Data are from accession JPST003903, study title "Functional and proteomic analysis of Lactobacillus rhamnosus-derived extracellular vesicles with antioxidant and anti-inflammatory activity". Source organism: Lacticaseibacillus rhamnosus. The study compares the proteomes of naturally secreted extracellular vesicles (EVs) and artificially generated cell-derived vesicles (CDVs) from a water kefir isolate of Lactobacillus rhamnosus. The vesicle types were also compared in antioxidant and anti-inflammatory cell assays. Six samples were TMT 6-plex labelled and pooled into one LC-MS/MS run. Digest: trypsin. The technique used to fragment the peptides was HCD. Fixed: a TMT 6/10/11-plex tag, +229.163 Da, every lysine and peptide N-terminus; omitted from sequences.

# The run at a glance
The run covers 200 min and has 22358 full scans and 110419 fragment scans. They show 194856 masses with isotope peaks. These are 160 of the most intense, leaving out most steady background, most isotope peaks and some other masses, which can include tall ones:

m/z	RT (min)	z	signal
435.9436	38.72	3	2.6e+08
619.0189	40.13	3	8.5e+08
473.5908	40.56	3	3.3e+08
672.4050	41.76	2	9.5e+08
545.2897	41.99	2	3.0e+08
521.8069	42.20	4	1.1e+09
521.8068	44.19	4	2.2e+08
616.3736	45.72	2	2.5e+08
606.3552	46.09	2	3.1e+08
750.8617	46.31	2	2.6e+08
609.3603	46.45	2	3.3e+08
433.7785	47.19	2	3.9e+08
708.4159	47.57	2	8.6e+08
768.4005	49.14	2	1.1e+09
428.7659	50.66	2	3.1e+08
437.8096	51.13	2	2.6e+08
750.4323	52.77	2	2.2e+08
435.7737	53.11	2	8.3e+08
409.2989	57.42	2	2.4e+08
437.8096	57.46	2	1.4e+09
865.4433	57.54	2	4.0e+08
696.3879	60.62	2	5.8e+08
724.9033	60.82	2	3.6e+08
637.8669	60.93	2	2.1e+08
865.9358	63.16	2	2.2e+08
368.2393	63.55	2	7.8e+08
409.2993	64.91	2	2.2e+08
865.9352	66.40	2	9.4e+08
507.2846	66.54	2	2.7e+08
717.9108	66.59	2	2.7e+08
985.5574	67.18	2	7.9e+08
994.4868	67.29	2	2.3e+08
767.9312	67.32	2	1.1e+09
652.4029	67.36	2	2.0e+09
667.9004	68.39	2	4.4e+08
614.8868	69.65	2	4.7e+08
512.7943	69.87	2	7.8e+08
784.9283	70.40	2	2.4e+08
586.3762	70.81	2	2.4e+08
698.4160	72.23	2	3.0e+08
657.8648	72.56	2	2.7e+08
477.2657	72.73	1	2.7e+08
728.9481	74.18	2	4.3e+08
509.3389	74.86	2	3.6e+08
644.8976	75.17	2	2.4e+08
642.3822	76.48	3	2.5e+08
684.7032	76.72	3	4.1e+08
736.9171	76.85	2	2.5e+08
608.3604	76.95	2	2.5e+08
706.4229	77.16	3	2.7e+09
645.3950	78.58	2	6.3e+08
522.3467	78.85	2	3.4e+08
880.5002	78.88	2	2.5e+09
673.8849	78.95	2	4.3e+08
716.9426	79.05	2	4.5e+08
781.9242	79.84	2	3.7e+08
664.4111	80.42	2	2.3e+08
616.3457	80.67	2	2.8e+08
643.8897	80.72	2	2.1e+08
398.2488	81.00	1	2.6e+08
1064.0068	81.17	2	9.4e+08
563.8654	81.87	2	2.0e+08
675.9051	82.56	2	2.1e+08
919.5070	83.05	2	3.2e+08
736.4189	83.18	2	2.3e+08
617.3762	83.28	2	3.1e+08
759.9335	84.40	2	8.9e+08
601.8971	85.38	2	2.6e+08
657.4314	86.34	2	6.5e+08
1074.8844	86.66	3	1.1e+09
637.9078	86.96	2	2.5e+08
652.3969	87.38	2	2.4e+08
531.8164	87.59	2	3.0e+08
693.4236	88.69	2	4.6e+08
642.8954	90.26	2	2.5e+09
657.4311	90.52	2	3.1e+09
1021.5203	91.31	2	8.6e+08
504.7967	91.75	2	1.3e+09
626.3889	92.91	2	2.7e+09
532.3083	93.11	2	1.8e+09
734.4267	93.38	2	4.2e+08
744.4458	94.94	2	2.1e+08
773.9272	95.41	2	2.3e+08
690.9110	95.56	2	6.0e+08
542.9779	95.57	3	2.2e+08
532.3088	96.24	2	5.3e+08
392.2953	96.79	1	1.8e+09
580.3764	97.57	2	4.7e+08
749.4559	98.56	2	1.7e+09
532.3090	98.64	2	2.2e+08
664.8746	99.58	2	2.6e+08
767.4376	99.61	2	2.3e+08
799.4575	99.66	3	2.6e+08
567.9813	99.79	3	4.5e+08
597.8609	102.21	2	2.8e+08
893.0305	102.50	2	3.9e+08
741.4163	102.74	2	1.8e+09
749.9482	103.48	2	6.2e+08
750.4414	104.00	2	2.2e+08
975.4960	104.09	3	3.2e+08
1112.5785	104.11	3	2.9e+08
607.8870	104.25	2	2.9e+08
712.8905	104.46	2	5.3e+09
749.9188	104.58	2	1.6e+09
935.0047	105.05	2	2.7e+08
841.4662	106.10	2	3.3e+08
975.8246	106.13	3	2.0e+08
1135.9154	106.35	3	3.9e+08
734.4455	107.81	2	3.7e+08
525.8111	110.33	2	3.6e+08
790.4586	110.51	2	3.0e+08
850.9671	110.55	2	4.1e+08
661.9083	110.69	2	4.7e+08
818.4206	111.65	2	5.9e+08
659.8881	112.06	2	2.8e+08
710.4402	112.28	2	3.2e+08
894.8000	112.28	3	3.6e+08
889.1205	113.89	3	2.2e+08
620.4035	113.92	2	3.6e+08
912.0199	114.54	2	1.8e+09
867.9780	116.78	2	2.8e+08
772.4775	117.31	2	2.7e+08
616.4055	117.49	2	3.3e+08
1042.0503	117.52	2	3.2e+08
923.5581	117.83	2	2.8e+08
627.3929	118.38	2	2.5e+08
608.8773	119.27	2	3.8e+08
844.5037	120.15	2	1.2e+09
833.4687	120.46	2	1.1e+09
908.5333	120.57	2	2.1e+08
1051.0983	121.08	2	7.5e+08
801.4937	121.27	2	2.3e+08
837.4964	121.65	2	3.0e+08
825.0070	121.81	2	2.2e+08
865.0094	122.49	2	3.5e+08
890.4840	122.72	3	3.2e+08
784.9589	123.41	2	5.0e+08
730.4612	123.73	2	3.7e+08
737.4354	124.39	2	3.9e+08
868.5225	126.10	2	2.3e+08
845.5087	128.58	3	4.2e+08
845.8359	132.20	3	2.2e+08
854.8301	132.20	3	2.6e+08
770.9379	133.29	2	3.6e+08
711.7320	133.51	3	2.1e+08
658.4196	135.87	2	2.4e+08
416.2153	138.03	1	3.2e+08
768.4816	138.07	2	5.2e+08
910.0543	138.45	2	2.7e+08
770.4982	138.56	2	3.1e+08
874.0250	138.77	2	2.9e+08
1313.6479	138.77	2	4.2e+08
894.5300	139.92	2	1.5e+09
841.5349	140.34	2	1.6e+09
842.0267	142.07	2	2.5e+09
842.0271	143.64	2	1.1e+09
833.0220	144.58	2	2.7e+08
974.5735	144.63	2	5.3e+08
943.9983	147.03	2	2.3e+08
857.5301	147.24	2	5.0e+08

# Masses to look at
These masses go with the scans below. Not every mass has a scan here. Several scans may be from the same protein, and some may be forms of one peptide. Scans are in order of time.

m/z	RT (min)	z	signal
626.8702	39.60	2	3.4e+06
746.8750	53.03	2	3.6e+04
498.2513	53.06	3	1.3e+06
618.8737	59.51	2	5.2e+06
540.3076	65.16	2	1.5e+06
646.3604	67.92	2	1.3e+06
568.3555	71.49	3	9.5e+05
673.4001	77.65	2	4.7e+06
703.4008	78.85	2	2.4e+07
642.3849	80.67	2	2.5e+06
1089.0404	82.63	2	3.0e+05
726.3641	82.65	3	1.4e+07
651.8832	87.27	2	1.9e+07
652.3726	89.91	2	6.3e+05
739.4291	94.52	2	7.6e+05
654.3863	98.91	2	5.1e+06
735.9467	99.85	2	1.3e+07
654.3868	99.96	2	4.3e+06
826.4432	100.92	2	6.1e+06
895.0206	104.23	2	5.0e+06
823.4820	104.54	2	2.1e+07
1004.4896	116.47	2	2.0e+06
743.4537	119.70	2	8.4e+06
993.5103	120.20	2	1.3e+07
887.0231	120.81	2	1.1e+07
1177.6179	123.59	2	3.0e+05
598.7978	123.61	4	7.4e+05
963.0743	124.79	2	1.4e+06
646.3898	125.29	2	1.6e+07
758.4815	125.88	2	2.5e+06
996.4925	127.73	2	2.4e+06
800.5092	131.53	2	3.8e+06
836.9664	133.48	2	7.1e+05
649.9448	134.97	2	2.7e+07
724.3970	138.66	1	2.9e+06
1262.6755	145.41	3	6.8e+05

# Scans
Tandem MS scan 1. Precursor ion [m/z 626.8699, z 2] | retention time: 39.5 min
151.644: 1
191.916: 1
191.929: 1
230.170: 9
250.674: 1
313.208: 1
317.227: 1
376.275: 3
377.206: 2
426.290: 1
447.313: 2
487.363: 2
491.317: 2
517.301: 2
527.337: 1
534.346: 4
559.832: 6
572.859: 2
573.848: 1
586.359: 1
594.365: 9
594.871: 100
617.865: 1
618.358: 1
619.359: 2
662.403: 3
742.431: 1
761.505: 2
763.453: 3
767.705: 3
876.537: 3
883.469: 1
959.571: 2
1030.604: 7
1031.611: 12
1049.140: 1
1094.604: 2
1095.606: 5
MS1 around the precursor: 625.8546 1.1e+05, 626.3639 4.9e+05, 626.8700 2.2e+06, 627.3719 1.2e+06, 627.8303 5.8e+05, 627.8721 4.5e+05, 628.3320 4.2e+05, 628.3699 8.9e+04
Rank 1: M[Oxidation]LTQSAK
Chance of being right: 0.90
From: N5-carboxyaminoimidazole ribonucleotide synthase (purK, A0AAX0K0R0)
Annotation:
y1+ 376.28
y2+ 447.31
y3+ 534.35
y4+ 662.40
y5+ 763.45
y6+ 876.54
b1+ 377.21
b2-CH4SO+ 426.29
b3-CH4SO+ 527.34
b5-CH4SO+ 742.43
p-CH4SO++ 594.87
p-H2O++ 617.87
p-NH3++ 618.36
tag ion 230.17

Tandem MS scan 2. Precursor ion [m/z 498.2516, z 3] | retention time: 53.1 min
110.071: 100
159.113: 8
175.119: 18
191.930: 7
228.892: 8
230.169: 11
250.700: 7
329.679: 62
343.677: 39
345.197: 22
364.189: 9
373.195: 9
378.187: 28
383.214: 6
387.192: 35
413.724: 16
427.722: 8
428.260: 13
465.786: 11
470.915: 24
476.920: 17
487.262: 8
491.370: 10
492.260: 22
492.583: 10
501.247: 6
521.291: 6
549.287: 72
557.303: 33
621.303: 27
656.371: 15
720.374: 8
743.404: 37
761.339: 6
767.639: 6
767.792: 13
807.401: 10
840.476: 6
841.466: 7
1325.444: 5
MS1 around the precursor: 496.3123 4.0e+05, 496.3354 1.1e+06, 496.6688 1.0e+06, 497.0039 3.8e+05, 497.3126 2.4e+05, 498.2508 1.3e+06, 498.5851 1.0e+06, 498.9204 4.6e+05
Rank 1: DFGHSVEAM[Oxidation]VR
Chance of being right: 0.99
From: Ribonucleoside-diphosphate reductase (nrdE, A0AB74ICV3)
Annotation:
y1+ 175.12
y5+ 621.30
y6+ 720.37
y7+ 807.40
b1+ 345.20
b2+ 492.26
b3+ 549.29
b4++ 343.68
b5++ 387.19
b7++ 501.25
y4-CH4SO+ 428.26
y5-CH4SO+ 557.30
y6-CH4SO+ 656.37
y7-CH4SO+ 743.40
b5-H2O++ 378.19
b6-H2O++ 427.72
a3+ 521.29
p-CH4SO+++ 476.92
Imm-H 110.07
tag ion 230.17

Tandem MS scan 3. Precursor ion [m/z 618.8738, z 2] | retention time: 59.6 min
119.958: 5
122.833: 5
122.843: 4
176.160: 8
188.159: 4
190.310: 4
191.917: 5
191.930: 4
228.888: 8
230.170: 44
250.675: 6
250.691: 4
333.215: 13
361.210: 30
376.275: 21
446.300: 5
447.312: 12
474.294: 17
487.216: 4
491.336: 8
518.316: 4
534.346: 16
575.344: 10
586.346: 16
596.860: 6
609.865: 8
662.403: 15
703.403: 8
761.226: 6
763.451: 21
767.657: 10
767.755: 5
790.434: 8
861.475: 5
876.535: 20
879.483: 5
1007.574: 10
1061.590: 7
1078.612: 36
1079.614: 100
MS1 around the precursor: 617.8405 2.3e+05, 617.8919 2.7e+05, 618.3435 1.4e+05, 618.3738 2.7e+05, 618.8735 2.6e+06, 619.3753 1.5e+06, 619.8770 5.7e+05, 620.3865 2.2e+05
Compared with scan 1, the neutral mass is about 15.99 Da lighter. Recurring here: that scan's y1+, y2+, y3+, y4+, y5+ and y6+. Moved by the same mass: scan 1's b1+ to 361.21.
Rank 1: MLTQSAK
Chance of being right: 0.99
From: N5-carboxyaminoimidazole ribonucleotide synthase (purK, A0AAX0K0R0)
Annotation:
y1+ 376.28
y2+ 447.31
y3+ 534.35
y4+ 662.40
y5+ 763.45
y6+ 876.54
b1+ 361.21
b2+ 474.29
b3+ 575.34
b4+ 703.40
b5+ 790.43
b6+ 861.48
a1+ 333.22
a2+ 446.30
p-H2O++ 609.87
tag ion 230.17

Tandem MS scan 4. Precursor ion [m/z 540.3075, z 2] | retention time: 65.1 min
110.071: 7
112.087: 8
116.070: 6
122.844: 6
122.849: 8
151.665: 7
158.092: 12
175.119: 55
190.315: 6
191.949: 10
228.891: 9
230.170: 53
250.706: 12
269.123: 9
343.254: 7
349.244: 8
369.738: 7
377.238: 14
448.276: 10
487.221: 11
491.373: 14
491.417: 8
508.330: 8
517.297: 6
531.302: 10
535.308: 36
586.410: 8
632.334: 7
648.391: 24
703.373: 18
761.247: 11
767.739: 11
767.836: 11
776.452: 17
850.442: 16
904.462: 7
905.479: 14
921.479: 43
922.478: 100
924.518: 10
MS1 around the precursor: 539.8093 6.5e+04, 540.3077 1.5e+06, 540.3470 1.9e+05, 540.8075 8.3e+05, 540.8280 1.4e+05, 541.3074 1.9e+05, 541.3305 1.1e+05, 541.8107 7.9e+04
Rank 1: FASLQER
Chance of being right: 0.99
From: Ribonucleoside-diphosphate reductase (nrdE, A0AB74ICV3)
Annotation:
y1+ 175.12
y5+ 632.33
y6+ 703.37
b1+ 377.24
b2+ 448.28
b3+ 535.31
b4+ 648.39
b5+ 776.45
y1-NH3+ 158.09
b3-H2O+ 517.30
a1+ 349.24
p-H2O++ 531.30
Imm-R-NH3 112.09
tag ion 230.17

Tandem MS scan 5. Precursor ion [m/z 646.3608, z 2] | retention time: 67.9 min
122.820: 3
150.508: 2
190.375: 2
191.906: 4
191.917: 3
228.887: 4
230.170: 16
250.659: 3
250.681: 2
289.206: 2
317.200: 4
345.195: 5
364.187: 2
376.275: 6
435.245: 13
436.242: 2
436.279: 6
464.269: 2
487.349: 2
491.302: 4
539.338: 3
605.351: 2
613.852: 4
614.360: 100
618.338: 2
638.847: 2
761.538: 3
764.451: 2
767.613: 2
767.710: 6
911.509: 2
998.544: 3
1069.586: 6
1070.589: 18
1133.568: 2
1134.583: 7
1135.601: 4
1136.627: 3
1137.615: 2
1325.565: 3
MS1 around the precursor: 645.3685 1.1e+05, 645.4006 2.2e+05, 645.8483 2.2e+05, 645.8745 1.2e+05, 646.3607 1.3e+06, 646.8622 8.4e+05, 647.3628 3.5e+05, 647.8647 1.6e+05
Rank 1: SFM[Oxidation]AAYK
Chance of being right: 0.90
From: Ribonucleoside-diphosphate reductase (nrdE, A0AB74ICV3)
Annotation:
y1+ 376.28
y2+ 539.34
b1+ 317.20
b2+ 464.27
y5-CH4SO+ 764.45
a1+ 289.21
a2+ 436.28
p-CH4SO++ 614.36
tag ion 230.17

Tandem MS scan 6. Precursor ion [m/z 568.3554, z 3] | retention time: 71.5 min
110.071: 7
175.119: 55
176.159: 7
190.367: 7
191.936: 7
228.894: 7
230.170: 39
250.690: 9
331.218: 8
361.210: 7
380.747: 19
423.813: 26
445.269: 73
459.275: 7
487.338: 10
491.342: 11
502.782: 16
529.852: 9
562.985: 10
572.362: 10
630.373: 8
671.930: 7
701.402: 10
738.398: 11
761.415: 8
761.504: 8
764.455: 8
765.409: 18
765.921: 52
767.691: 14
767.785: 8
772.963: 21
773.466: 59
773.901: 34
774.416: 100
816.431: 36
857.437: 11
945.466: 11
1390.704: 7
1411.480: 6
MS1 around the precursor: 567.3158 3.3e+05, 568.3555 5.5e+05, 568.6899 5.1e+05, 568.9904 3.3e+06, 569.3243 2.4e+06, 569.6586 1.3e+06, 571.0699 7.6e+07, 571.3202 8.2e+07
Rank 1: MVANPDIKK
Chance of being right: 0.90
From: Ribonucleoside-diphosphate reductase (nrdE, A0AB74ICV3)
Annotation:
y3++ 423.81
y5++ 529.85
y8++ 671.93
b1+ 361.21
b6+ 857.44
tag ion 230.17
Likely co-fragmented peptide: TQLEDELKDR [z=3] - y1+ 175.12, b2+ 459.28, b3+ 572.36, b4+ 701.40, b5+ 816.43, b6+ 945.47

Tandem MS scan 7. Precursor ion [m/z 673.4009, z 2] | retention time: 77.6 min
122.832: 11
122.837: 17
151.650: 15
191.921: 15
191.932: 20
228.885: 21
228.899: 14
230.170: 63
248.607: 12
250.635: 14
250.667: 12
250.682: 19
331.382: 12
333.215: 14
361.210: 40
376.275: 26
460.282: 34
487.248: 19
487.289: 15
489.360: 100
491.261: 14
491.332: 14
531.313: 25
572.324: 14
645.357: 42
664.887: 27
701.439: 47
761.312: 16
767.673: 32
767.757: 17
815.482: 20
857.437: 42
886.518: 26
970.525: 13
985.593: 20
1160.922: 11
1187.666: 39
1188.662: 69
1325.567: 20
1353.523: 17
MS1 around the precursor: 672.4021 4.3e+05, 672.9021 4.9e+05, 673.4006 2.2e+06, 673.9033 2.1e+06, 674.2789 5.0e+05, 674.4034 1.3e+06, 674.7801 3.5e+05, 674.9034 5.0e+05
Rank 1: MVANPDIK
Chance of being right: 0.99
From: Ribonucleoside-diphosphate reductase (nrdE, A0AB74ICV3)
Annotation:
y1+ 376.28
y2+ 489.36
y4+ 701.44
y5+ 815.48
y6+ 886.52
y7+ 985.59
b1+ 361.21
b2+ 460.28
b3+ 531.31
b4+ 645.36
b6+ 857.44
b7+ 970.53
a1+ 333.22
p-NH3++ 664.89
tag ion 230.17

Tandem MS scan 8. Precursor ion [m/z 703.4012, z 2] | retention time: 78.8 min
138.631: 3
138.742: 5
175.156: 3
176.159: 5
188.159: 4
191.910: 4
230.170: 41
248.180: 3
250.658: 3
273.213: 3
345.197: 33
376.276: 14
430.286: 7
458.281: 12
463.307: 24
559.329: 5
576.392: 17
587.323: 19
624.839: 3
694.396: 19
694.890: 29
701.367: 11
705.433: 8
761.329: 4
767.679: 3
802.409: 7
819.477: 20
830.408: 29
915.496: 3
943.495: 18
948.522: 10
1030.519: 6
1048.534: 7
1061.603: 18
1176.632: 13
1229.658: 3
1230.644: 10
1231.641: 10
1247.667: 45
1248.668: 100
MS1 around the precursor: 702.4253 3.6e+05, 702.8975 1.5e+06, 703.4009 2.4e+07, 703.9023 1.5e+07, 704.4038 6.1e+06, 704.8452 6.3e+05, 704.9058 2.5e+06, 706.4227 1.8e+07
Rank 1: DLENEISK
Chance of being right: 0.99
From: Ribonucleoside-diphosphate reductase (nrdE, A0AB74ICV3)
Annotation:
y1+ 376.28
y2+ 463.31
y3+ 576.39
y4+ 705.43
y5+ 819.48
y6+ 948.52
y7+ 1061.60
b1+ 345.20
b2+ 458.28
b3+ 587.32
b4+ 701.37
b5+ 830.41
b6+ 943.50
b7+ 1030.52
a2+ 430.29
a3+ 559.33
a5+ 802.41
a6+ 915.50
p-H2O++ 694.40
p-NH3++ 694.89
tag ion 230.17

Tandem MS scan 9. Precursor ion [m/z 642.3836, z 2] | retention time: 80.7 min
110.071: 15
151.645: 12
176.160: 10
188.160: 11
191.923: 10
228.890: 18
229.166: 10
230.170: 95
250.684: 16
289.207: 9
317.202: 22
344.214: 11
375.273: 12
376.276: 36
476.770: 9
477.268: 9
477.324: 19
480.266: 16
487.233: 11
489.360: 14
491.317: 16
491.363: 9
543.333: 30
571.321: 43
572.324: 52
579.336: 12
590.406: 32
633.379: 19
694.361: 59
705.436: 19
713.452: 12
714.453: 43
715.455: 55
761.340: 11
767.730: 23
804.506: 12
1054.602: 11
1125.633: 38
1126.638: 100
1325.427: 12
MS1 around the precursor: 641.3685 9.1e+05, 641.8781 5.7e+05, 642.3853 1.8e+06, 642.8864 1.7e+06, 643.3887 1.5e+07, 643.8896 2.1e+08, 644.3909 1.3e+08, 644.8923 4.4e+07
Rank 1: SYVDITK
Chance of being right: 0.99
From: Ribonucleoside-diphosphate reductase (nrdE, A0AB74ICV3)
Annotation:
y1+ 376.28
y2+ 477.32
y3+ 590.41
y4+ 705.44
y5+ 804.51
b1+ 317.20
b2+ 480.27
b3+ 579.34
b4+ 694.36
y4-H2O++ 344.21
a1+ 289.21
p-H2O++ 633.38
tag ion 230.17

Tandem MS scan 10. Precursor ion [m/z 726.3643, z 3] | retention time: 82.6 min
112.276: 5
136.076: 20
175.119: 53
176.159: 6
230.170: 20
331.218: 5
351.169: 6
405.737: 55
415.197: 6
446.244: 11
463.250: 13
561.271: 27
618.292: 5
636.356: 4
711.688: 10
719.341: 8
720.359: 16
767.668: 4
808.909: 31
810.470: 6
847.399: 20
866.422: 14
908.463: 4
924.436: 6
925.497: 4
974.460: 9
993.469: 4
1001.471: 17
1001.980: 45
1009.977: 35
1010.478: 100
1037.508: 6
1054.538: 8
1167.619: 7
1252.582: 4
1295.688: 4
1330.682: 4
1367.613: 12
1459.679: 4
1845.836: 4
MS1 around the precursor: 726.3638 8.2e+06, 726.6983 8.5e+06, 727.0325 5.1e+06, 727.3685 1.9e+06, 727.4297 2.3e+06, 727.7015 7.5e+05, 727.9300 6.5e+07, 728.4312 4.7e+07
Rank 1: TDDGTQYLEDYKDR
Chance of being right: 0.99
From: Ribonucleoside-diphosphate reductase (nrdE, A0AB74ICV3)
Annotation:
y1+ 175.12
y4+ 810.47
y4++ 405.74
y5+ 925.50
y5++ 463.25
y6+ 1054.54
y7+ 1167.62
y8+ 1330.68
y11++ 808.91
y12++ 866.42
b1+ 331.22
b2+ 446.24
b3+ 561.27
b4+ 618.29
b5+ 719.34
b6+ 847.40
b9+ 1252.58
b10+ 1367.61
b13++ 1001.98
y5-NH3+ 908.46
y6-NH3+ 1037.51
b13-NH3++ 993.47
p-H2O+++ 720.36
internal DYK 636.36
Imm-Y 136.08
tag ion 230.17

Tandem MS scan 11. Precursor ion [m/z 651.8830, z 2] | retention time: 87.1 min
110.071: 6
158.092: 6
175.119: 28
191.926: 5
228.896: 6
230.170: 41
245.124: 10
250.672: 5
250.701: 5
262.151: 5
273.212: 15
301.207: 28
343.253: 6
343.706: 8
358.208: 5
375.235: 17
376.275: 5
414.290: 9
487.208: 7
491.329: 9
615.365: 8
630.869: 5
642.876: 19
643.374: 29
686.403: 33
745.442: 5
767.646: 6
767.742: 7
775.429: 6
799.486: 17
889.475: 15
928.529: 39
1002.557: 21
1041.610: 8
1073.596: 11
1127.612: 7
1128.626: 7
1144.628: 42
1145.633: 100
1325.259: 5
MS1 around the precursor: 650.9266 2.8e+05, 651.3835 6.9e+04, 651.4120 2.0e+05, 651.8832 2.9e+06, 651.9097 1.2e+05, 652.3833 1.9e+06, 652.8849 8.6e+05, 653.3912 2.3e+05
Rank 1: AINSALELSR
Chance of being right: 0.99
From: Ribonucleoside-diphosphate reductase (nrdE, A0AB74ICV3)
Annotation:
y1+ 175.12
y2+ 262.15
y3+ 375.24
y7+ 775.43
y8+ 889.48
y9+ 1002.56
b1+ 301.21
b2+ 414.29
b4+ 615.37
b5+ 686.40
b6+ 799.49
b7+ 928.53
b8+ 1041.61
y1-NH3+ 158.09
y2-NH3+ 245.12
y3-NH3+ 358.21
a1+ 273.21
p-H2O++ 642.88
p-NH3++ 643.37
tag ion 230.17

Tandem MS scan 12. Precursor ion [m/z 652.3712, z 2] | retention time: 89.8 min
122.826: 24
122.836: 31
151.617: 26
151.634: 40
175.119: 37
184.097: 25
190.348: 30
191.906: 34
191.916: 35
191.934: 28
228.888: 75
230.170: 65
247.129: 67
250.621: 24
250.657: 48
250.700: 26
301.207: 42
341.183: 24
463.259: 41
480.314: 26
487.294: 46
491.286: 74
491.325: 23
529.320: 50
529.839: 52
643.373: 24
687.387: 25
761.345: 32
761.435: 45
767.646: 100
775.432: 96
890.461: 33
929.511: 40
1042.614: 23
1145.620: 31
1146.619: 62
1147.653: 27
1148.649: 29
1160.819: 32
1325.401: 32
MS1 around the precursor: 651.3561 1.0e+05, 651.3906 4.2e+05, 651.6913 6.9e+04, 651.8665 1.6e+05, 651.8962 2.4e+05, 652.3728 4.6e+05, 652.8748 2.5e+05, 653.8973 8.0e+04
Compared with scan 11, this peptide measures about 0.98 Da heavier. The peaks in common include scan 11's b1+, y1+ and y7+. Moved by the same mass: scan 11's b5+ to 687.39, b7+ to 929.51, y8+ to 890.46.
Rank 1: AIN[Deamidated]SALELSR
Chance of being right: 0.90
From: Ribonucleoside-diphosphate reductase (nrdE, A0AB74ICV3)
Annotation:
y1+ 175.12
y7+ 775.43
y8+ 890.46
b1+ 301.21
b3+ 529.32
b5+ 687.39
b7+ 929.51
p-H2O++ 643.37
tag ion 230.17

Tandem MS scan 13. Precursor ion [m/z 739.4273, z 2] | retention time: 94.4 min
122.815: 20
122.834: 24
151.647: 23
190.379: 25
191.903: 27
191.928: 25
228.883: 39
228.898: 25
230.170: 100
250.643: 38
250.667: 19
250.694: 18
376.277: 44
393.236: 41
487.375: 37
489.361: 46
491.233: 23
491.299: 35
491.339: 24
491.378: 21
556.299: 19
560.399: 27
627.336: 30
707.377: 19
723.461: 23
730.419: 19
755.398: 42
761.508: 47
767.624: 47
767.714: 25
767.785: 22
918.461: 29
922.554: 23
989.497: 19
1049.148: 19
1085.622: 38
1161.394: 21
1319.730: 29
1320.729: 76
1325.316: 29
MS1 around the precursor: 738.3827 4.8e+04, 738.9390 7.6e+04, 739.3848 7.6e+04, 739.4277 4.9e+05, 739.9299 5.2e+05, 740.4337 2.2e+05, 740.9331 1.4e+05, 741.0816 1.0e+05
Rank 1: YYAQYALK
Chance of being right: 0.99
From: Ribonucleoside-diphosphate reductase (nrdE, A0AB74ICV3)
Annotation:
y1+ 376.28
y2+ 489.36
y3+ 560.40
y4+ 723.46
y6+ 922.55
y7+ 1085.62
b1+ 393.24
b2+ 556.30
b3+ 627.34
b4+ 755.40
b5+ 918.46
b6+ 989.50
p-H2O++ 730.42
tag ion 230.17

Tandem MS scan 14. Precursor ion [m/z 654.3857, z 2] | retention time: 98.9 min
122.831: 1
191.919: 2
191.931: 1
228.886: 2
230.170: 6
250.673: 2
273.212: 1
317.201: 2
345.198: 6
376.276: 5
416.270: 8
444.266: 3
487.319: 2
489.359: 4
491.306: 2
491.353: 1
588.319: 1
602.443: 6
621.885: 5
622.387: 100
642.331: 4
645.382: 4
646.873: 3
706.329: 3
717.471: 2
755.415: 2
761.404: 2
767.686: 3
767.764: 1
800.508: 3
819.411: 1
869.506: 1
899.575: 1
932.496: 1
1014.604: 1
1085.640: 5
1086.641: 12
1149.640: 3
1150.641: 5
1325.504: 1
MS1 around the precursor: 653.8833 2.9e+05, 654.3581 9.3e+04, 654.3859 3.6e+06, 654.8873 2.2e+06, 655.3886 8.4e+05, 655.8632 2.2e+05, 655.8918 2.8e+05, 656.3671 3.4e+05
Rank 1: DVM[Oxidation]DILK
Chance of being right: 0.99
From: N5-carboxyaminoimidazole ribonucleotide synthase (purK, A0AAX0K0R0)
Annotation:
y1+ 376.28
y2+ 489.36
y3+ 602.44
y4+ 717.47
b1+ 345.20
b2+ 444.27
b4+ 706.33
b5+ 819.41
b6+ 932.50
y5-CH4SO+ 800.51
y6-CH4SO+ 899.58
b4-CH4SO+ 642.33
b5-CH4SO+ 755.42
a1+ 317.20
a2+ 416.27
p-CH4SO++ 622.39
p-H2O++ 645.38
tag ion 230.17

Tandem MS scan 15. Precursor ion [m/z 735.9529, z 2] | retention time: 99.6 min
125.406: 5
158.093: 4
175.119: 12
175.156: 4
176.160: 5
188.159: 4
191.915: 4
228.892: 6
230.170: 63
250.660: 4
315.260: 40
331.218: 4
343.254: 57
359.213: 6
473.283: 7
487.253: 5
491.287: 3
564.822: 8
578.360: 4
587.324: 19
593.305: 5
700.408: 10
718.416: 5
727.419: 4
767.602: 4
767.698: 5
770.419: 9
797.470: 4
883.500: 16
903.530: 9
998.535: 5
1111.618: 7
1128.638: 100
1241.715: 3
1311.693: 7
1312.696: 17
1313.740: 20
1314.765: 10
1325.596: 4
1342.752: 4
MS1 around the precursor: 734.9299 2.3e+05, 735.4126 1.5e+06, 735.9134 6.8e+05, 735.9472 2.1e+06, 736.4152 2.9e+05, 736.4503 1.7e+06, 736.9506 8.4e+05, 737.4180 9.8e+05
Rank 1: IPQGTAILATTR
Chance of being right: 0.90
From: N5-carboxyaminoimidazole ribonucleotide synthase (purK, A0AAX0K0R0)
Annotation:
y1+ 175.12
y9+ 903.53
y11+ 1128.64
y11++ 564.82
b1+ 343.25
b6+ 797.47
y1-NH3+ 158.09
y11-NH3+ 1111.62
a1+ 315.26
tag ion 230.17
Likely co-fragmented peptide: ELDLPAEGAGIR [z=2] - y5+ 473.28, b3+ 587.32, b4+ 700.41, y8+ 770.42, y9+ 883.50

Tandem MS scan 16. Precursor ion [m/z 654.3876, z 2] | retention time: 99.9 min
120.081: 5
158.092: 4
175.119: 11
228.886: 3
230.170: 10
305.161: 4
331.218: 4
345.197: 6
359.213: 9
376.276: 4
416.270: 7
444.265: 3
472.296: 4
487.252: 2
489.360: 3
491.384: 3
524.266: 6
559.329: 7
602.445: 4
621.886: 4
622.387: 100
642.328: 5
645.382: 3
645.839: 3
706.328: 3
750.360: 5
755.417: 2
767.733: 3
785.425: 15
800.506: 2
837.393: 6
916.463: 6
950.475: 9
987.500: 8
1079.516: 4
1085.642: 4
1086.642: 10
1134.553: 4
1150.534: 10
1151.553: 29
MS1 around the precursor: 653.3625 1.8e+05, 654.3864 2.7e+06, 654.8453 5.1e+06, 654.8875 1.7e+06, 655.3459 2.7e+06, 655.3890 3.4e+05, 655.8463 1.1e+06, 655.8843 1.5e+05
Same precursor as scan 14. Shared peaks include scan 14's b1+, b2+, b4+, y1+, y2+ and y3+.
Rank 1: DVM[Oxidation]DILK
Chance of being right: 0.90
From: N5-carboxyaminoimidazole ribonucleotide synthase (purK, A0AAX0K0R0)
Annotation:
y1+ 376.28
y2+ 489.36
y3+ 602.45
b1+ 345.20
b2+ 444.27
b4+ 706.33
y5-CH4SO+ 800.51
b4-CH4SO+ 642.33
b5-CH4SO+ 755.42
a2+ 416.27
p-CH4SO++ 622.39
p-H2O++ 645.38
tag ion 230.17
Likely co-fragmented peptide: ELSPEMAFR [z=2] - y1+ 175.12, b2+ 472.30, y4+ 524.27, b3+ 559.33, y6+ 750.36, b5+ 785.43, y7+ 837.39, b6+ 916.46, y8+ 950.48, b7+ 987.50

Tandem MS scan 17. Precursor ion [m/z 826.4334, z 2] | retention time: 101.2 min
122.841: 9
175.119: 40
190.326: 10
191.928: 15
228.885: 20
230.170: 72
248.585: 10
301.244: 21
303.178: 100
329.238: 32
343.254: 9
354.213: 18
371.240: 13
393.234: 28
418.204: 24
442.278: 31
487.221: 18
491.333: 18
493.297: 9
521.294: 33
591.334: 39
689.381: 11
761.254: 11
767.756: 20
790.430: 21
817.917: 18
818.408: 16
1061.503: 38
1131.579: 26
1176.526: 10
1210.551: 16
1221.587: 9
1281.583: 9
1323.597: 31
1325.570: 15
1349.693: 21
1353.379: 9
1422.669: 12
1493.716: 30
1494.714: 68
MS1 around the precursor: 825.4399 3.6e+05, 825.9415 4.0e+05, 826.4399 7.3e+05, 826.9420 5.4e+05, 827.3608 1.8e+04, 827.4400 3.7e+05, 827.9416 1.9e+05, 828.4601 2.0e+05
Rank 1: YQPATPSFLN[Deamidated]AGR
Chance of being right: 0.99
From: Ribonucleoside-diphosphate reductase (nrdE, A0AB74ICV3)
Annotation:
y1+ 175.12
y3+ 303.18
y4+ 418.20
y11+ 1131.58
b1+ 393.23
b2+ 521.29
b4+ 689.38
b5+ 790.43
b10+ 1349.69
a2+ 493.30
p-NH3++ 817.92
tag ion 230.17

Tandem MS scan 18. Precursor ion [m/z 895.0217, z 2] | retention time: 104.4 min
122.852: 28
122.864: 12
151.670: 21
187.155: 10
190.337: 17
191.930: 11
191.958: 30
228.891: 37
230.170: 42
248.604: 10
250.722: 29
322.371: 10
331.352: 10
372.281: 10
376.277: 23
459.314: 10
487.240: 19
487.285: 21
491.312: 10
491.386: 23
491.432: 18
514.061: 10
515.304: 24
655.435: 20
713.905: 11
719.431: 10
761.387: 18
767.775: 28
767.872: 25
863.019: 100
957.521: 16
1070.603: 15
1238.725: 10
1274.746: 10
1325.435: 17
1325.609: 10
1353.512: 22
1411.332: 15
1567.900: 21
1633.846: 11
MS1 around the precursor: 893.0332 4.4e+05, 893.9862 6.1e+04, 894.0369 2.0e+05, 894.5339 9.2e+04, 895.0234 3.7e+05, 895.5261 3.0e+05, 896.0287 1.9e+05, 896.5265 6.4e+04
Rank 1: GIDGAASGVLPVM[Oxidation]K
Chance of being right: 0.90
From: Ribonucleoside-diphosphate reductase (nrdE, A0AB74ICV3)
Annotation:
y1+ 376.28
y4+ 719.43
y11+ 1274.75
b3+ 515.30
b9+ 957.52
b10+ 1070.60
y2-CH4SO+ 459.31
y4-CH4SO+ 655.44
a2+ 372.28
p-CH4SO++ 863.02
tag ion 230.17

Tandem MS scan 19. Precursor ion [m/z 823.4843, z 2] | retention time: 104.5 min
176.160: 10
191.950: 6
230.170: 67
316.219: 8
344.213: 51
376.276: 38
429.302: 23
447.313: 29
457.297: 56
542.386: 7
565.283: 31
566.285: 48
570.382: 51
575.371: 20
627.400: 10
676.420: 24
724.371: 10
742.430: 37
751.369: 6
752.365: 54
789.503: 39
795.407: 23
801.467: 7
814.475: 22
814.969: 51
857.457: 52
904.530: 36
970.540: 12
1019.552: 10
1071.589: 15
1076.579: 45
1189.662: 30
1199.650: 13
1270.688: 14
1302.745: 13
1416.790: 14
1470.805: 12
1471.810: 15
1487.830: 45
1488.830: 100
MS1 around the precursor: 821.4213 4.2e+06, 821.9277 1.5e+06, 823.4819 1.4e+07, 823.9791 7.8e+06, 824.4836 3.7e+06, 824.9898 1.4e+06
Rank 1: NLLGDDLTQAK
Chance of being right: 0.99
From: N5-carboxyaminoimidazole ribonucleotide synthase (purK, A0AAX0K0R0)
Annotation:
y1+ 376.28
y2+ 447.31
y3+ 575.37
y4+ 676.42
y5+ 789.50
y6+ 904.53
y7+ 1019.55
y8+ 1076.58
y9+ 1189.66
y10+ 1302.75
b1+ 344.21
b2+ 457.30
b3+ 570.38
b4+ 627.40
b5+ 742.43
b6+ 857.46
b7+ 970.54
b8+ 1071.59
b9+ 1199.65
b10+ 1270.69
a1+ 316.22
a2+ 429.30
a3+ 542.39
p-H2O++ 814.48
p-NH3++ 814.97
tag ion 230.17

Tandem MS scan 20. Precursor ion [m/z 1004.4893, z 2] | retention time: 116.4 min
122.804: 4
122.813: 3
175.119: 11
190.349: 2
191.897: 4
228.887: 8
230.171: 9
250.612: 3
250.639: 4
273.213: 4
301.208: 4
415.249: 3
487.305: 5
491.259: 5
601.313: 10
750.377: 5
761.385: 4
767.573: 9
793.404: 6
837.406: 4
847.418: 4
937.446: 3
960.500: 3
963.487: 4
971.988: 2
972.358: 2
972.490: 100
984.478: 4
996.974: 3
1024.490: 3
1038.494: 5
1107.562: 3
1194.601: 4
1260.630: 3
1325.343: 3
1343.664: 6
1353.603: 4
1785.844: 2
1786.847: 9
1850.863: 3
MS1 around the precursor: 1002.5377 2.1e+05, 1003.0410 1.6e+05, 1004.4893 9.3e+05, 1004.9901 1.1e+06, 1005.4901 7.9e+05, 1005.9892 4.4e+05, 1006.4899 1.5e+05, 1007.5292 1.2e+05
Rank 1: ANADM[Oxidation]YLFSPYSVER
Chance of being right: 0.99
From: Ribonucleoside-diphosphate reductase (nrdE, A0AB74ICV3)
Annotation:
y1+ 175.12
y6+ 750.38
y7+ 837.41
y8+ 984.48
y10+ 1260.63
b1+ 301.21
b2+ 415.25
b4+ 601.31
b7+ 1024.49
y11-CH4SO+ 1343.66
b6-CH4SO+ 847.42
b7-CH4SO+ 960.50
b8-CH4SO+ 1107.56
b9-CH4SO+ 1194.60
a1+ 273.21
p-CH4SO++ 972.49
tag ion 230.17

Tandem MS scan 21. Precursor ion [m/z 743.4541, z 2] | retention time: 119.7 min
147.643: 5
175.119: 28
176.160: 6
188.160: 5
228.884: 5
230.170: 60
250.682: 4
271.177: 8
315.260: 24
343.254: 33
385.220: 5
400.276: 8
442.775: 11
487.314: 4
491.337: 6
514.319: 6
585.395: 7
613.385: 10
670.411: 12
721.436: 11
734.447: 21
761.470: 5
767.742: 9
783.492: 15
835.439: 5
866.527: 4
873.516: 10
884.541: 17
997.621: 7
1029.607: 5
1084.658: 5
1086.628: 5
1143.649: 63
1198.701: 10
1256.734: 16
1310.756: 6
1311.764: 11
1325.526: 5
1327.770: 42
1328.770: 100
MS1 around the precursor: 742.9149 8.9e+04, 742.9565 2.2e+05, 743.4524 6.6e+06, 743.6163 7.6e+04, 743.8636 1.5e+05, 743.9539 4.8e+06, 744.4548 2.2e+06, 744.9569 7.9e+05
Rank 1: IGGGVGLTLSNLR
Chance of being right: 0.99
From: Ribonucleoside-diphosphate reductase (nrdE, A0AB74ICV3)
Annotation:
y1+ 175.12
y8+ 873.52
y10+ 1029.61
y11+ 1086.63
y12+ 1143.65
b1+ 343.25
b2+ 400.28
b4+ 514.32
b5+ 613.39
b6+ 670.41
b7+ 783.49
b8+ 884.54
b9+ 997.62
b10+ 1084.66
b11+ 1198.70
y2-NH3+ 271.18
y3-NH3+ 385.22
b8-H2O+ 866.53
a1+ 315.26
a5+ 585.40
p-H2O++ 734.45
tag ion 230.17

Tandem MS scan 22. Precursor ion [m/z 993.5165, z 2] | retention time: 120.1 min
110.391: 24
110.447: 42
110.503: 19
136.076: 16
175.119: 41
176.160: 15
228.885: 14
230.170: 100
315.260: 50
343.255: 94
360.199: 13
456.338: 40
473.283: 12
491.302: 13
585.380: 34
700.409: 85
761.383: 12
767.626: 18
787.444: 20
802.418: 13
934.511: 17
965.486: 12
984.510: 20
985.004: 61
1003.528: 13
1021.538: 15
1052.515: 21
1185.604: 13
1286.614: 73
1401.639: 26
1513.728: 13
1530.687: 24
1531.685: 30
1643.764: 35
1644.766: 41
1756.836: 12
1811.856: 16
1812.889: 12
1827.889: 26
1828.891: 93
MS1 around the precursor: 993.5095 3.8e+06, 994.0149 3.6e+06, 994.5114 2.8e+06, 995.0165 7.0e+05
Rank 1: LLEDSFSYSNQLGQR
Chance of being right: 0.99
From: Ribonucleoside-diphosphate reductase (nrdE, A0AB74ICV3)
Annotation:
y1+ 175.12
y3+ 360.20
y4+ 473.28
y7+ 802.42
y8+ 965.49
y9+ 1052.52
y11+ 1286.61
y12+ 1401.64
y13+ 1530.69
y14+ 1643.76
b1+ 343.26
b2+ 456.34
b3+ 585.38
b4+ 700.41
b5+ 787.44
b6+ 934.51
b7+ 1021.54
b11+ 1513.73
b7-H2O+ 1003.53
a1+ 315.26
p-H2O++ 984.51
p-NH3++ 985.00
Imm-Y 136.08
tag ion 230.17
y13+ M+1 1531.69
y14+ M+1 1644.77

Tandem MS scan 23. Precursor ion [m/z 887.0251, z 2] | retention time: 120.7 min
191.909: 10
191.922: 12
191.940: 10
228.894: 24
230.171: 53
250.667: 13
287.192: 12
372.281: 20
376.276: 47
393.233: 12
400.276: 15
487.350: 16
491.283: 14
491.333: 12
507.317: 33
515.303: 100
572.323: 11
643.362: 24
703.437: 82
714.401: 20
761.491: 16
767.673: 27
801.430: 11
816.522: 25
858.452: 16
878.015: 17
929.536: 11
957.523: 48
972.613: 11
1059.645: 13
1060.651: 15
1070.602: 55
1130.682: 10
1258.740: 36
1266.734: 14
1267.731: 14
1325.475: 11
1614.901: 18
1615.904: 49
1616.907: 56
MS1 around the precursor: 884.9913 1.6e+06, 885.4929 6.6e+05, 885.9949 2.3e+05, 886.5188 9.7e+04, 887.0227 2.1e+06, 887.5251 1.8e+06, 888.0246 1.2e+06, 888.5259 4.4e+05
Relative to scan 18, this peptide measures about 15.99 Da lighter. Shared peaks include scan 18's b3+, b9+, b10+ and y1+. Moved by the same mass: scan 18's y4+ to 703.44, y11+ to 1258.74.
Rank 1: GIDGAASGVLPVMK
Chance of being right: 0.99
From: Ribonucleoside-diphosphate reductase (nrdE, A0AB74ICV3)
Annotation:
y1+ 376.28
y2+ 507.32
y4+ 703.44
y5+ 816.52
y7+ 972.61
y8+ 1059.65
y9+ 1130.68
y11+ 1258.74
b1+ 287.19
b2+ 400.28
b3+ 515.30
b4+ 572.32
b5+ 643.36
b6+ 714.40
b7+ 801.43
b8+ 858.45
b9+ 957.52
b10+ 1070.60
b12+ 1266.73
a2+ 372.28
p-H2O++ 878.02
tag ion 230.17
y8+ M+1 1060.65
b12+ M+1 1267.73

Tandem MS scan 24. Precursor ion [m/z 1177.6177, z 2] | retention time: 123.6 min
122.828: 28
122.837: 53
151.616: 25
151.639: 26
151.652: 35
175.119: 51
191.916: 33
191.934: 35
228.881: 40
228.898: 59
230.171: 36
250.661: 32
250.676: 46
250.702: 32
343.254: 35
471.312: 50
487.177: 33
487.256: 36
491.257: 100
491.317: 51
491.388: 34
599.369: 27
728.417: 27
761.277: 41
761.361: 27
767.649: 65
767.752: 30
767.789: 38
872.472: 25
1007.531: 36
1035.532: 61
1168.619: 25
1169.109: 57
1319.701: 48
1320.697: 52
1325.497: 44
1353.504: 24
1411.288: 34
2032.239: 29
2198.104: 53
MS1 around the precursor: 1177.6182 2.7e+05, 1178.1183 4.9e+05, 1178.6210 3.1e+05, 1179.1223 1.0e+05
Rank 1: LQQESGYPYIINIDTTNR
Chance of being right: 0.90
From: Ribonucleoside-diphosphate reductase (nrdE, A0AB74ICV3)
Annotation:
y1+ 175.12
y4+ 491.26
y11+ 1319.70
b1+ 343.25
b2+ 471.31
b3+ 599.37
b4+ 728.42
b6+ 872.47
b7+ 1035.53
a7+ 1007.53
p-H2O++ 1168.62
p-NH3++ 1169.11
tag ion 230.17
y11+ M+1 1320.70

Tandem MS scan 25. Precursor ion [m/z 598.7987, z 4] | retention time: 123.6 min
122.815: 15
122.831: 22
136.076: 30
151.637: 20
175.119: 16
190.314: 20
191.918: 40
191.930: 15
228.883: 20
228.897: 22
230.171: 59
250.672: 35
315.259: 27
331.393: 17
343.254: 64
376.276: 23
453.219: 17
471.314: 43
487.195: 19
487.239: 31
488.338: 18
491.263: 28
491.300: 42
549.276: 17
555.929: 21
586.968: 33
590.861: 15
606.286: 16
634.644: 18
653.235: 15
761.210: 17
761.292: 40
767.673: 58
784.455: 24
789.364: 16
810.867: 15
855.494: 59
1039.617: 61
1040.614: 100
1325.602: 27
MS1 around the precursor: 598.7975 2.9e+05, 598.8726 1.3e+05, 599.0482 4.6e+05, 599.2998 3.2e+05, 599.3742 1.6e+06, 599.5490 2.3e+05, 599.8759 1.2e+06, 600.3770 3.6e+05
Rank 1: LQQESGYPYIINIDTTNR with a calcium ion in place of two protons (+37.947 Da); the site is not settled
Chance of being right: 0.40
Other possibilities: another sequence or form, 0.60
From: Ribonucleoside-diphosphate reductase (nrdE, A0AB74ICV3), if the peptide is right
Annotation:
y1+ 175.12
y4+ 491.26
y9++ 549.28
y13++ 789.36
b1+ 343.25
b2+ 471.31
a1+ 315.26
Imm-Y 136.08
tag ion 230.17

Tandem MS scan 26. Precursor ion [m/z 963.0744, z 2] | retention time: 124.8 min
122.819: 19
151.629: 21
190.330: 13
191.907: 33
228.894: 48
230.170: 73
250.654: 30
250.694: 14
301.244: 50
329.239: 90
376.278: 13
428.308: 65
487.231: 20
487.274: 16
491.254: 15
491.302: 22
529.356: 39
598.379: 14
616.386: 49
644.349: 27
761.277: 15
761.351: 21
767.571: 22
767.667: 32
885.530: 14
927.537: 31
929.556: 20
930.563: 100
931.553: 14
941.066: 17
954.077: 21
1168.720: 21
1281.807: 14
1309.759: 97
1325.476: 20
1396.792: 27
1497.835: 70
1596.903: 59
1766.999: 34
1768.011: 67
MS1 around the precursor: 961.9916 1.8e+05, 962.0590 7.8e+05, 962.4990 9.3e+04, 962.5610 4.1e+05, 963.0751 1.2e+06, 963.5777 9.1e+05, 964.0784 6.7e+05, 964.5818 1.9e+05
Rank 1: VVTSPATIGIIGGGQLGR
Chance of being right: 0.90
From: N5-carboxyaminoimidazole ribonucleotide synthase (purK, A0AAX0K0R0)
Annotation:
y7+ 644.35
y10+ 927.54
y14+ 1309.76
y15+ 1396.79
y16+ 1497.84
y17+ 1596.90
b1+ 329.24
b2+ 428.31
b3+ 529.36
b4+ 616.39
b7+ 885.53
b10+ 1168.72
b11+ 1281.81
b4-H2O+ 598.38
a1+ 301.24
p-H2O++ 954.08
tag ion 230.17

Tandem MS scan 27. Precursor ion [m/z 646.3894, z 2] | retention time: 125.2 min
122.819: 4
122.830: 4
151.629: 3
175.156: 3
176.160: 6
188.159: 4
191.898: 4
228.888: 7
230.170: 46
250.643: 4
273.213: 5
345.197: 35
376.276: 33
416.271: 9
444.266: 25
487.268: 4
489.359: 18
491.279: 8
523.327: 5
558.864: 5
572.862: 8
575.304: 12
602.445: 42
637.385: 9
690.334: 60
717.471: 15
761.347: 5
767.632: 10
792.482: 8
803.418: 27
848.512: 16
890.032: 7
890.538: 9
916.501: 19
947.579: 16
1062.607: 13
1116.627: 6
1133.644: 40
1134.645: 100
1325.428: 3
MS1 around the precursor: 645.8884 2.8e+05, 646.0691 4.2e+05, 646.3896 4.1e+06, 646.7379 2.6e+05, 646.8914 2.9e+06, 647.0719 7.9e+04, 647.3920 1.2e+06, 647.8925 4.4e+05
Relative to scan 14, the neutral mass is about 15.99 Da lighter. The peaks in common include scan 14's b1+, b2+, y1+, y2+, y3+ and y4+. Shifted by that mass: that scan's b4+ to 690.33, b5+ to 803.42, b6+ to 916.50.
Rank 1: DVMDILK
Chance of being right: 0.99
From: N5-carboxyaminoimidazole ribonucleotide synthase (purK, A0AAX0K0R0)
Annotation:
y1+ 376.28
y2+ 489.36
y3+ 602.45
y4+ 717.47
y5+ 848.51
y6+ 947.58
b1+ 345.20
b2+ 444.27
b3+ 575.30
b4+ 690.33
b5+ 803.42
b6+ 916.50
a2+ 416.27
p-H2O++ 637.39
tag ion 230.17

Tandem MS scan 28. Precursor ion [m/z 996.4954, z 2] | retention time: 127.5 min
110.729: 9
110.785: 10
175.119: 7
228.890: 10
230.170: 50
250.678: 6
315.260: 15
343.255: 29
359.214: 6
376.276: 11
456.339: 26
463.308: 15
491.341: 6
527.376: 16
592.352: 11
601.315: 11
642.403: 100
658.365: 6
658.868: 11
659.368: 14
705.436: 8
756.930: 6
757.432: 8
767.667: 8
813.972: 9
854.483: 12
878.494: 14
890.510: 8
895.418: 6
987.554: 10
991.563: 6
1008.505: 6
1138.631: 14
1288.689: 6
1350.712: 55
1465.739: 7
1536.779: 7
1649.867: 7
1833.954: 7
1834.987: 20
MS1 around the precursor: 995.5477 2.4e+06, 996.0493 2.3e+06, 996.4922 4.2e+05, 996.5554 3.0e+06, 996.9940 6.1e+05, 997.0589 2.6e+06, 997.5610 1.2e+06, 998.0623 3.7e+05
Against scan 20, this peptide measures about 15.99 Da lighter. Shared peaks include that scan's b4+ and y1+. Moved by the same mass: scan 20's b7+ to 1008.51.
Rank 1: ANADMYLFSPYSVER
Chance of being right: 0.90
From: Ribonucleoside-diphosphate reductase (nrdE, A0AB74ICV3)
Annotation:
y1+ 175.12
b4+ 601.32
b6+ 895.42
b7+ 1008.51
tag ion 230.17

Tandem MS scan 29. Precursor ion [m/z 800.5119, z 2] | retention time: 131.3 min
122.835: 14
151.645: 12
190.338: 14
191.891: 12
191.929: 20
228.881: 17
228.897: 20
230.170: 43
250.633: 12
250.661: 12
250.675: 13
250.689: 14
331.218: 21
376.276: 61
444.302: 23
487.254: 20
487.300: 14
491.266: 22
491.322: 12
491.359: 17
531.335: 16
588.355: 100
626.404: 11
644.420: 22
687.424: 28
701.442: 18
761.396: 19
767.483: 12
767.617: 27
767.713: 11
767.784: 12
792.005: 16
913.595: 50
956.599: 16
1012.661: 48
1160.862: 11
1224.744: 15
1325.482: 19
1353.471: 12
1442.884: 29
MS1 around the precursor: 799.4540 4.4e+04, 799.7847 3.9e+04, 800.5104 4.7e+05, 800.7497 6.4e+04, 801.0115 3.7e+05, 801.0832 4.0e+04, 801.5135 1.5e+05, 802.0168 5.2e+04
Rank 1: TLSLGVIVPDK
Chance of being right: 0.99
From: Ribonucleoside-diphosphate reductase (nrdE, A0AB74ICV3)
Annotation:
y1+ 376.28
y3+ 588.36
y4+ 687.42
y7+ 956.60
b1+ 331.22
b2+ 444.30
b3+ 531.34
b4+ 644.42
b5+ 701.44
b7+ 913.60
b8+ 1012.66
b10+ 1224.74
b4-H2O+ 626.40
p-NH3++ 792.01
tag ion 230.17

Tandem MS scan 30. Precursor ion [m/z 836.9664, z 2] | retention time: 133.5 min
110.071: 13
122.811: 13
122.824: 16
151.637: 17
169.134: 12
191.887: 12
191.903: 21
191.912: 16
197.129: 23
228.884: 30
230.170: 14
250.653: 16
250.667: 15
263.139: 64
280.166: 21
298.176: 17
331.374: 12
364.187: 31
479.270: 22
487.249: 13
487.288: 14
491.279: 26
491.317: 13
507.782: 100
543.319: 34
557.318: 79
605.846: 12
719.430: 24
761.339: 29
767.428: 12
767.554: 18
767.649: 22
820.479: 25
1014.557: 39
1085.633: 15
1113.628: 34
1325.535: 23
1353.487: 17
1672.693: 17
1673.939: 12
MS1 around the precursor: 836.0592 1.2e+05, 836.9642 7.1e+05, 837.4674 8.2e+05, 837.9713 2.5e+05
Rank 1: TFLQTHGVPVTPF
Chance of being right: 0.99
From: N5-carboxyaminoimidazole ribonucleotide synthase (purK, A0AAX0K0R0)
Annotation:
y2+ 263.14
y3+ 364.19
b4+ 719.43
b5+ 820.48
b6++ 479.27
b7+ 1014.56
b7++ 507.78
b8+ 1113.63
b8++ 557.32
b9++ 605.85
a8+ 1085.63
internal VP-CO 169.13
internal VP 197.13
internal PVT-H2O 280.17
internal PVT 298.18
Imm-H 110.07
tag ion 230.17

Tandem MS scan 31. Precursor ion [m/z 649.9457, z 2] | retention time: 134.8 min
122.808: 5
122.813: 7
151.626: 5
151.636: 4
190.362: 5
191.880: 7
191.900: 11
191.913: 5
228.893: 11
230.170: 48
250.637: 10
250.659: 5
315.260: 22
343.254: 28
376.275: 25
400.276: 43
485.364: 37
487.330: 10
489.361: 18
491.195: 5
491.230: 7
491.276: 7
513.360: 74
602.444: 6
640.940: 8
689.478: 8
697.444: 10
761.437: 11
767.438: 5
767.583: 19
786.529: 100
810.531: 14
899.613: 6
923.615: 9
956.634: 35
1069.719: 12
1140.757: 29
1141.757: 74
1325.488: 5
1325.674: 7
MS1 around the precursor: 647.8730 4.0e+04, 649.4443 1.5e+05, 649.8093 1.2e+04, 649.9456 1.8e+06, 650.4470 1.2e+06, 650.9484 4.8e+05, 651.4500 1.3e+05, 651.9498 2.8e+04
Rank 1: IGLPSILK
Chance of being right: 0.99
From: N5-carboxyaminoimidazole ribonucleotide synthase (purK, A0AAX0K0R0)
Annotation:
y1+ 376.28
y2+ 489.36
y3+ 602.44
y4+ 689.48
y5+ 786.53
y6+ 899.61
y7+ 956.63
b1+ 343.25
b2+ 400.28
b3+ 513.36
b5+ 697.44
b6+ 810.53
b7+ 923.62
a1+ 315.26
a3+ 485.36
p-H2O++ 640.94
tag ion 230.17

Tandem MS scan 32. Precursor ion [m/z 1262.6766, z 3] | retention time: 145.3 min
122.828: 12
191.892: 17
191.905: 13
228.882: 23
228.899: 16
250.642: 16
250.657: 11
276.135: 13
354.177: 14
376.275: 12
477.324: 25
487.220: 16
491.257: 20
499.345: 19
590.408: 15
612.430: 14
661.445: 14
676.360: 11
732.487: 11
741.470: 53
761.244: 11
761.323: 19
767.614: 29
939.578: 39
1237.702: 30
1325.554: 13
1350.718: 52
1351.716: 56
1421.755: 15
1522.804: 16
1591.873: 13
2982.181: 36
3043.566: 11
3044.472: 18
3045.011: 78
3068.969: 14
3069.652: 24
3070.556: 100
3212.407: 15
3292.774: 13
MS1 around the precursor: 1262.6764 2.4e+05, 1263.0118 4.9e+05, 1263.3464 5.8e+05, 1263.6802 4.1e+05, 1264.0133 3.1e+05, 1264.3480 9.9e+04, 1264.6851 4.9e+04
Rank 1: VGILEPTPNSPAGQVADFQITAPYDDQAALTK
Chance of being right: 0.90
From: N5-carboxyaminoimidazole ribonucleotide synthase (purK, A0AAX0K0R0)
Annotation:
y1+ 376.28
y2+ 477.32
y3+ 590.41
y4+ 661.45
y5+ 732.49
y10+ 1350.72
y11+ 1421.76
y12+ 1522.80
b3+ 499.35
b4+ 612.43
b5+ 741.47
b7+ 939.58
b10+ 1237.70
internal PAGQ 354.18
y10+ M+1 1351.72

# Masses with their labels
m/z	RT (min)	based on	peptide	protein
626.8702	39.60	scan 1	M[Oxidation]LTQSAK	purK
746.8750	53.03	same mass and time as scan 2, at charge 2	DFGHSVEAM[Oxidation]VR	nrdE
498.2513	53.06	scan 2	DFGHSVEAM[Oxidation]VR	nrdE
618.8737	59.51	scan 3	MLTQSAK	purK
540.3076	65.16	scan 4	FASLQER	nrdE
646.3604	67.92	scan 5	SFM[Oxidation]AAYK	nrdE
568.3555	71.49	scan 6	MVANPDIKK	nrdE
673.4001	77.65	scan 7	MVANPDIK	nrdE
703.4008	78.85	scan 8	DLENEISK	nrdE
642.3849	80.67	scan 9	SYVDITK	nrdE
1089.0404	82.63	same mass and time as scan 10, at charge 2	TDDGTQYLEDYKDR	nrdE
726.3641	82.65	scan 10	TDDGTQYLEDYKDR	nrdE
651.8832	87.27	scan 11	AINSALELSR	nrdE
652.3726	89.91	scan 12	AIN[Deamidated]SALELSR	nrdE
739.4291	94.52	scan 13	YYAQYALK	nrdE
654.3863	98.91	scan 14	DVM[Oxidation]DILK	purK
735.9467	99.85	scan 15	IPQGTAILATTR	purK
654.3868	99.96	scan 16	DVM[Oxidation]DILK	purK
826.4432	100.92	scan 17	YQPATPSFLN[Deamidated]AGR	nrdE
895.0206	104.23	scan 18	GIDGAASGVLPVM[Oxidation]K	nrdE
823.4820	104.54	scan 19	NLLGDDLTQAK	purK
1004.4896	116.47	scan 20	ANADM[Oxidation]YLFSPYSVER	nrdE
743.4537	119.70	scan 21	IGGGVGLTLSNLR	nrdE
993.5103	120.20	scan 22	LLEDSFSYSNQLGQR	nrdE
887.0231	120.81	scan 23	GIDGAASGVLPVMK	nrdE
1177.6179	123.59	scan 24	LQQESGYPYIINIDTTNR	nrdE
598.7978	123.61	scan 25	LQQESGYPYIINIDTTNR and a calcium ion in place of two protons (+37.947 Da), position not fixed by the fragments (only a guess)	nrdE, if the peptide is right
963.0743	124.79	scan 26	VVTSPATIGIIGGGQLGR	purK
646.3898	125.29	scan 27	DVMDILK	purK
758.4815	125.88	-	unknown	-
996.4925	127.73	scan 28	ANADMYLFSPYSVER	nrdE
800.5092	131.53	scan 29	TLSLGVIVPDK	nrdE
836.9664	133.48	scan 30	TFLQTHGVPVTPF	purK
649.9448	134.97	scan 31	IGLPSILK	purK
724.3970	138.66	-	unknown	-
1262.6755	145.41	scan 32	VGILEPTPNSPAGQVADFQITAPYDDQAALTK	purK

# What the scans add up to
- Scans 1, 3, 14, 15, 16, 19, 26, 27, 30, 31 and 32: 8 peptides of N5-carboxyaminoimidazole ribonucleotide synthase (purK, A0AAX0K0R0). These scans cover residues 4-28, 34-65, 94-105, 112-124, 140-147, 314-324 and 359-365 of its 371 residues.
- Scans 2, 4, 5, 6, 7, 8, 9, 10, 11, 12, 13, 17, 18, 20, 21, 22, 23, 24, 28 and 29: 17 peptides of Ribonucleoside-diphosphate reductase (nrdE, A0AB74ICV3). These scans cover residues 52-58, 97-125, 153-165, 189-211, 219-247, 281-291, 298-312, 319-325, 330-338, 345-370 and 426-436 of its 723 residues. Scan 25 may belong here too.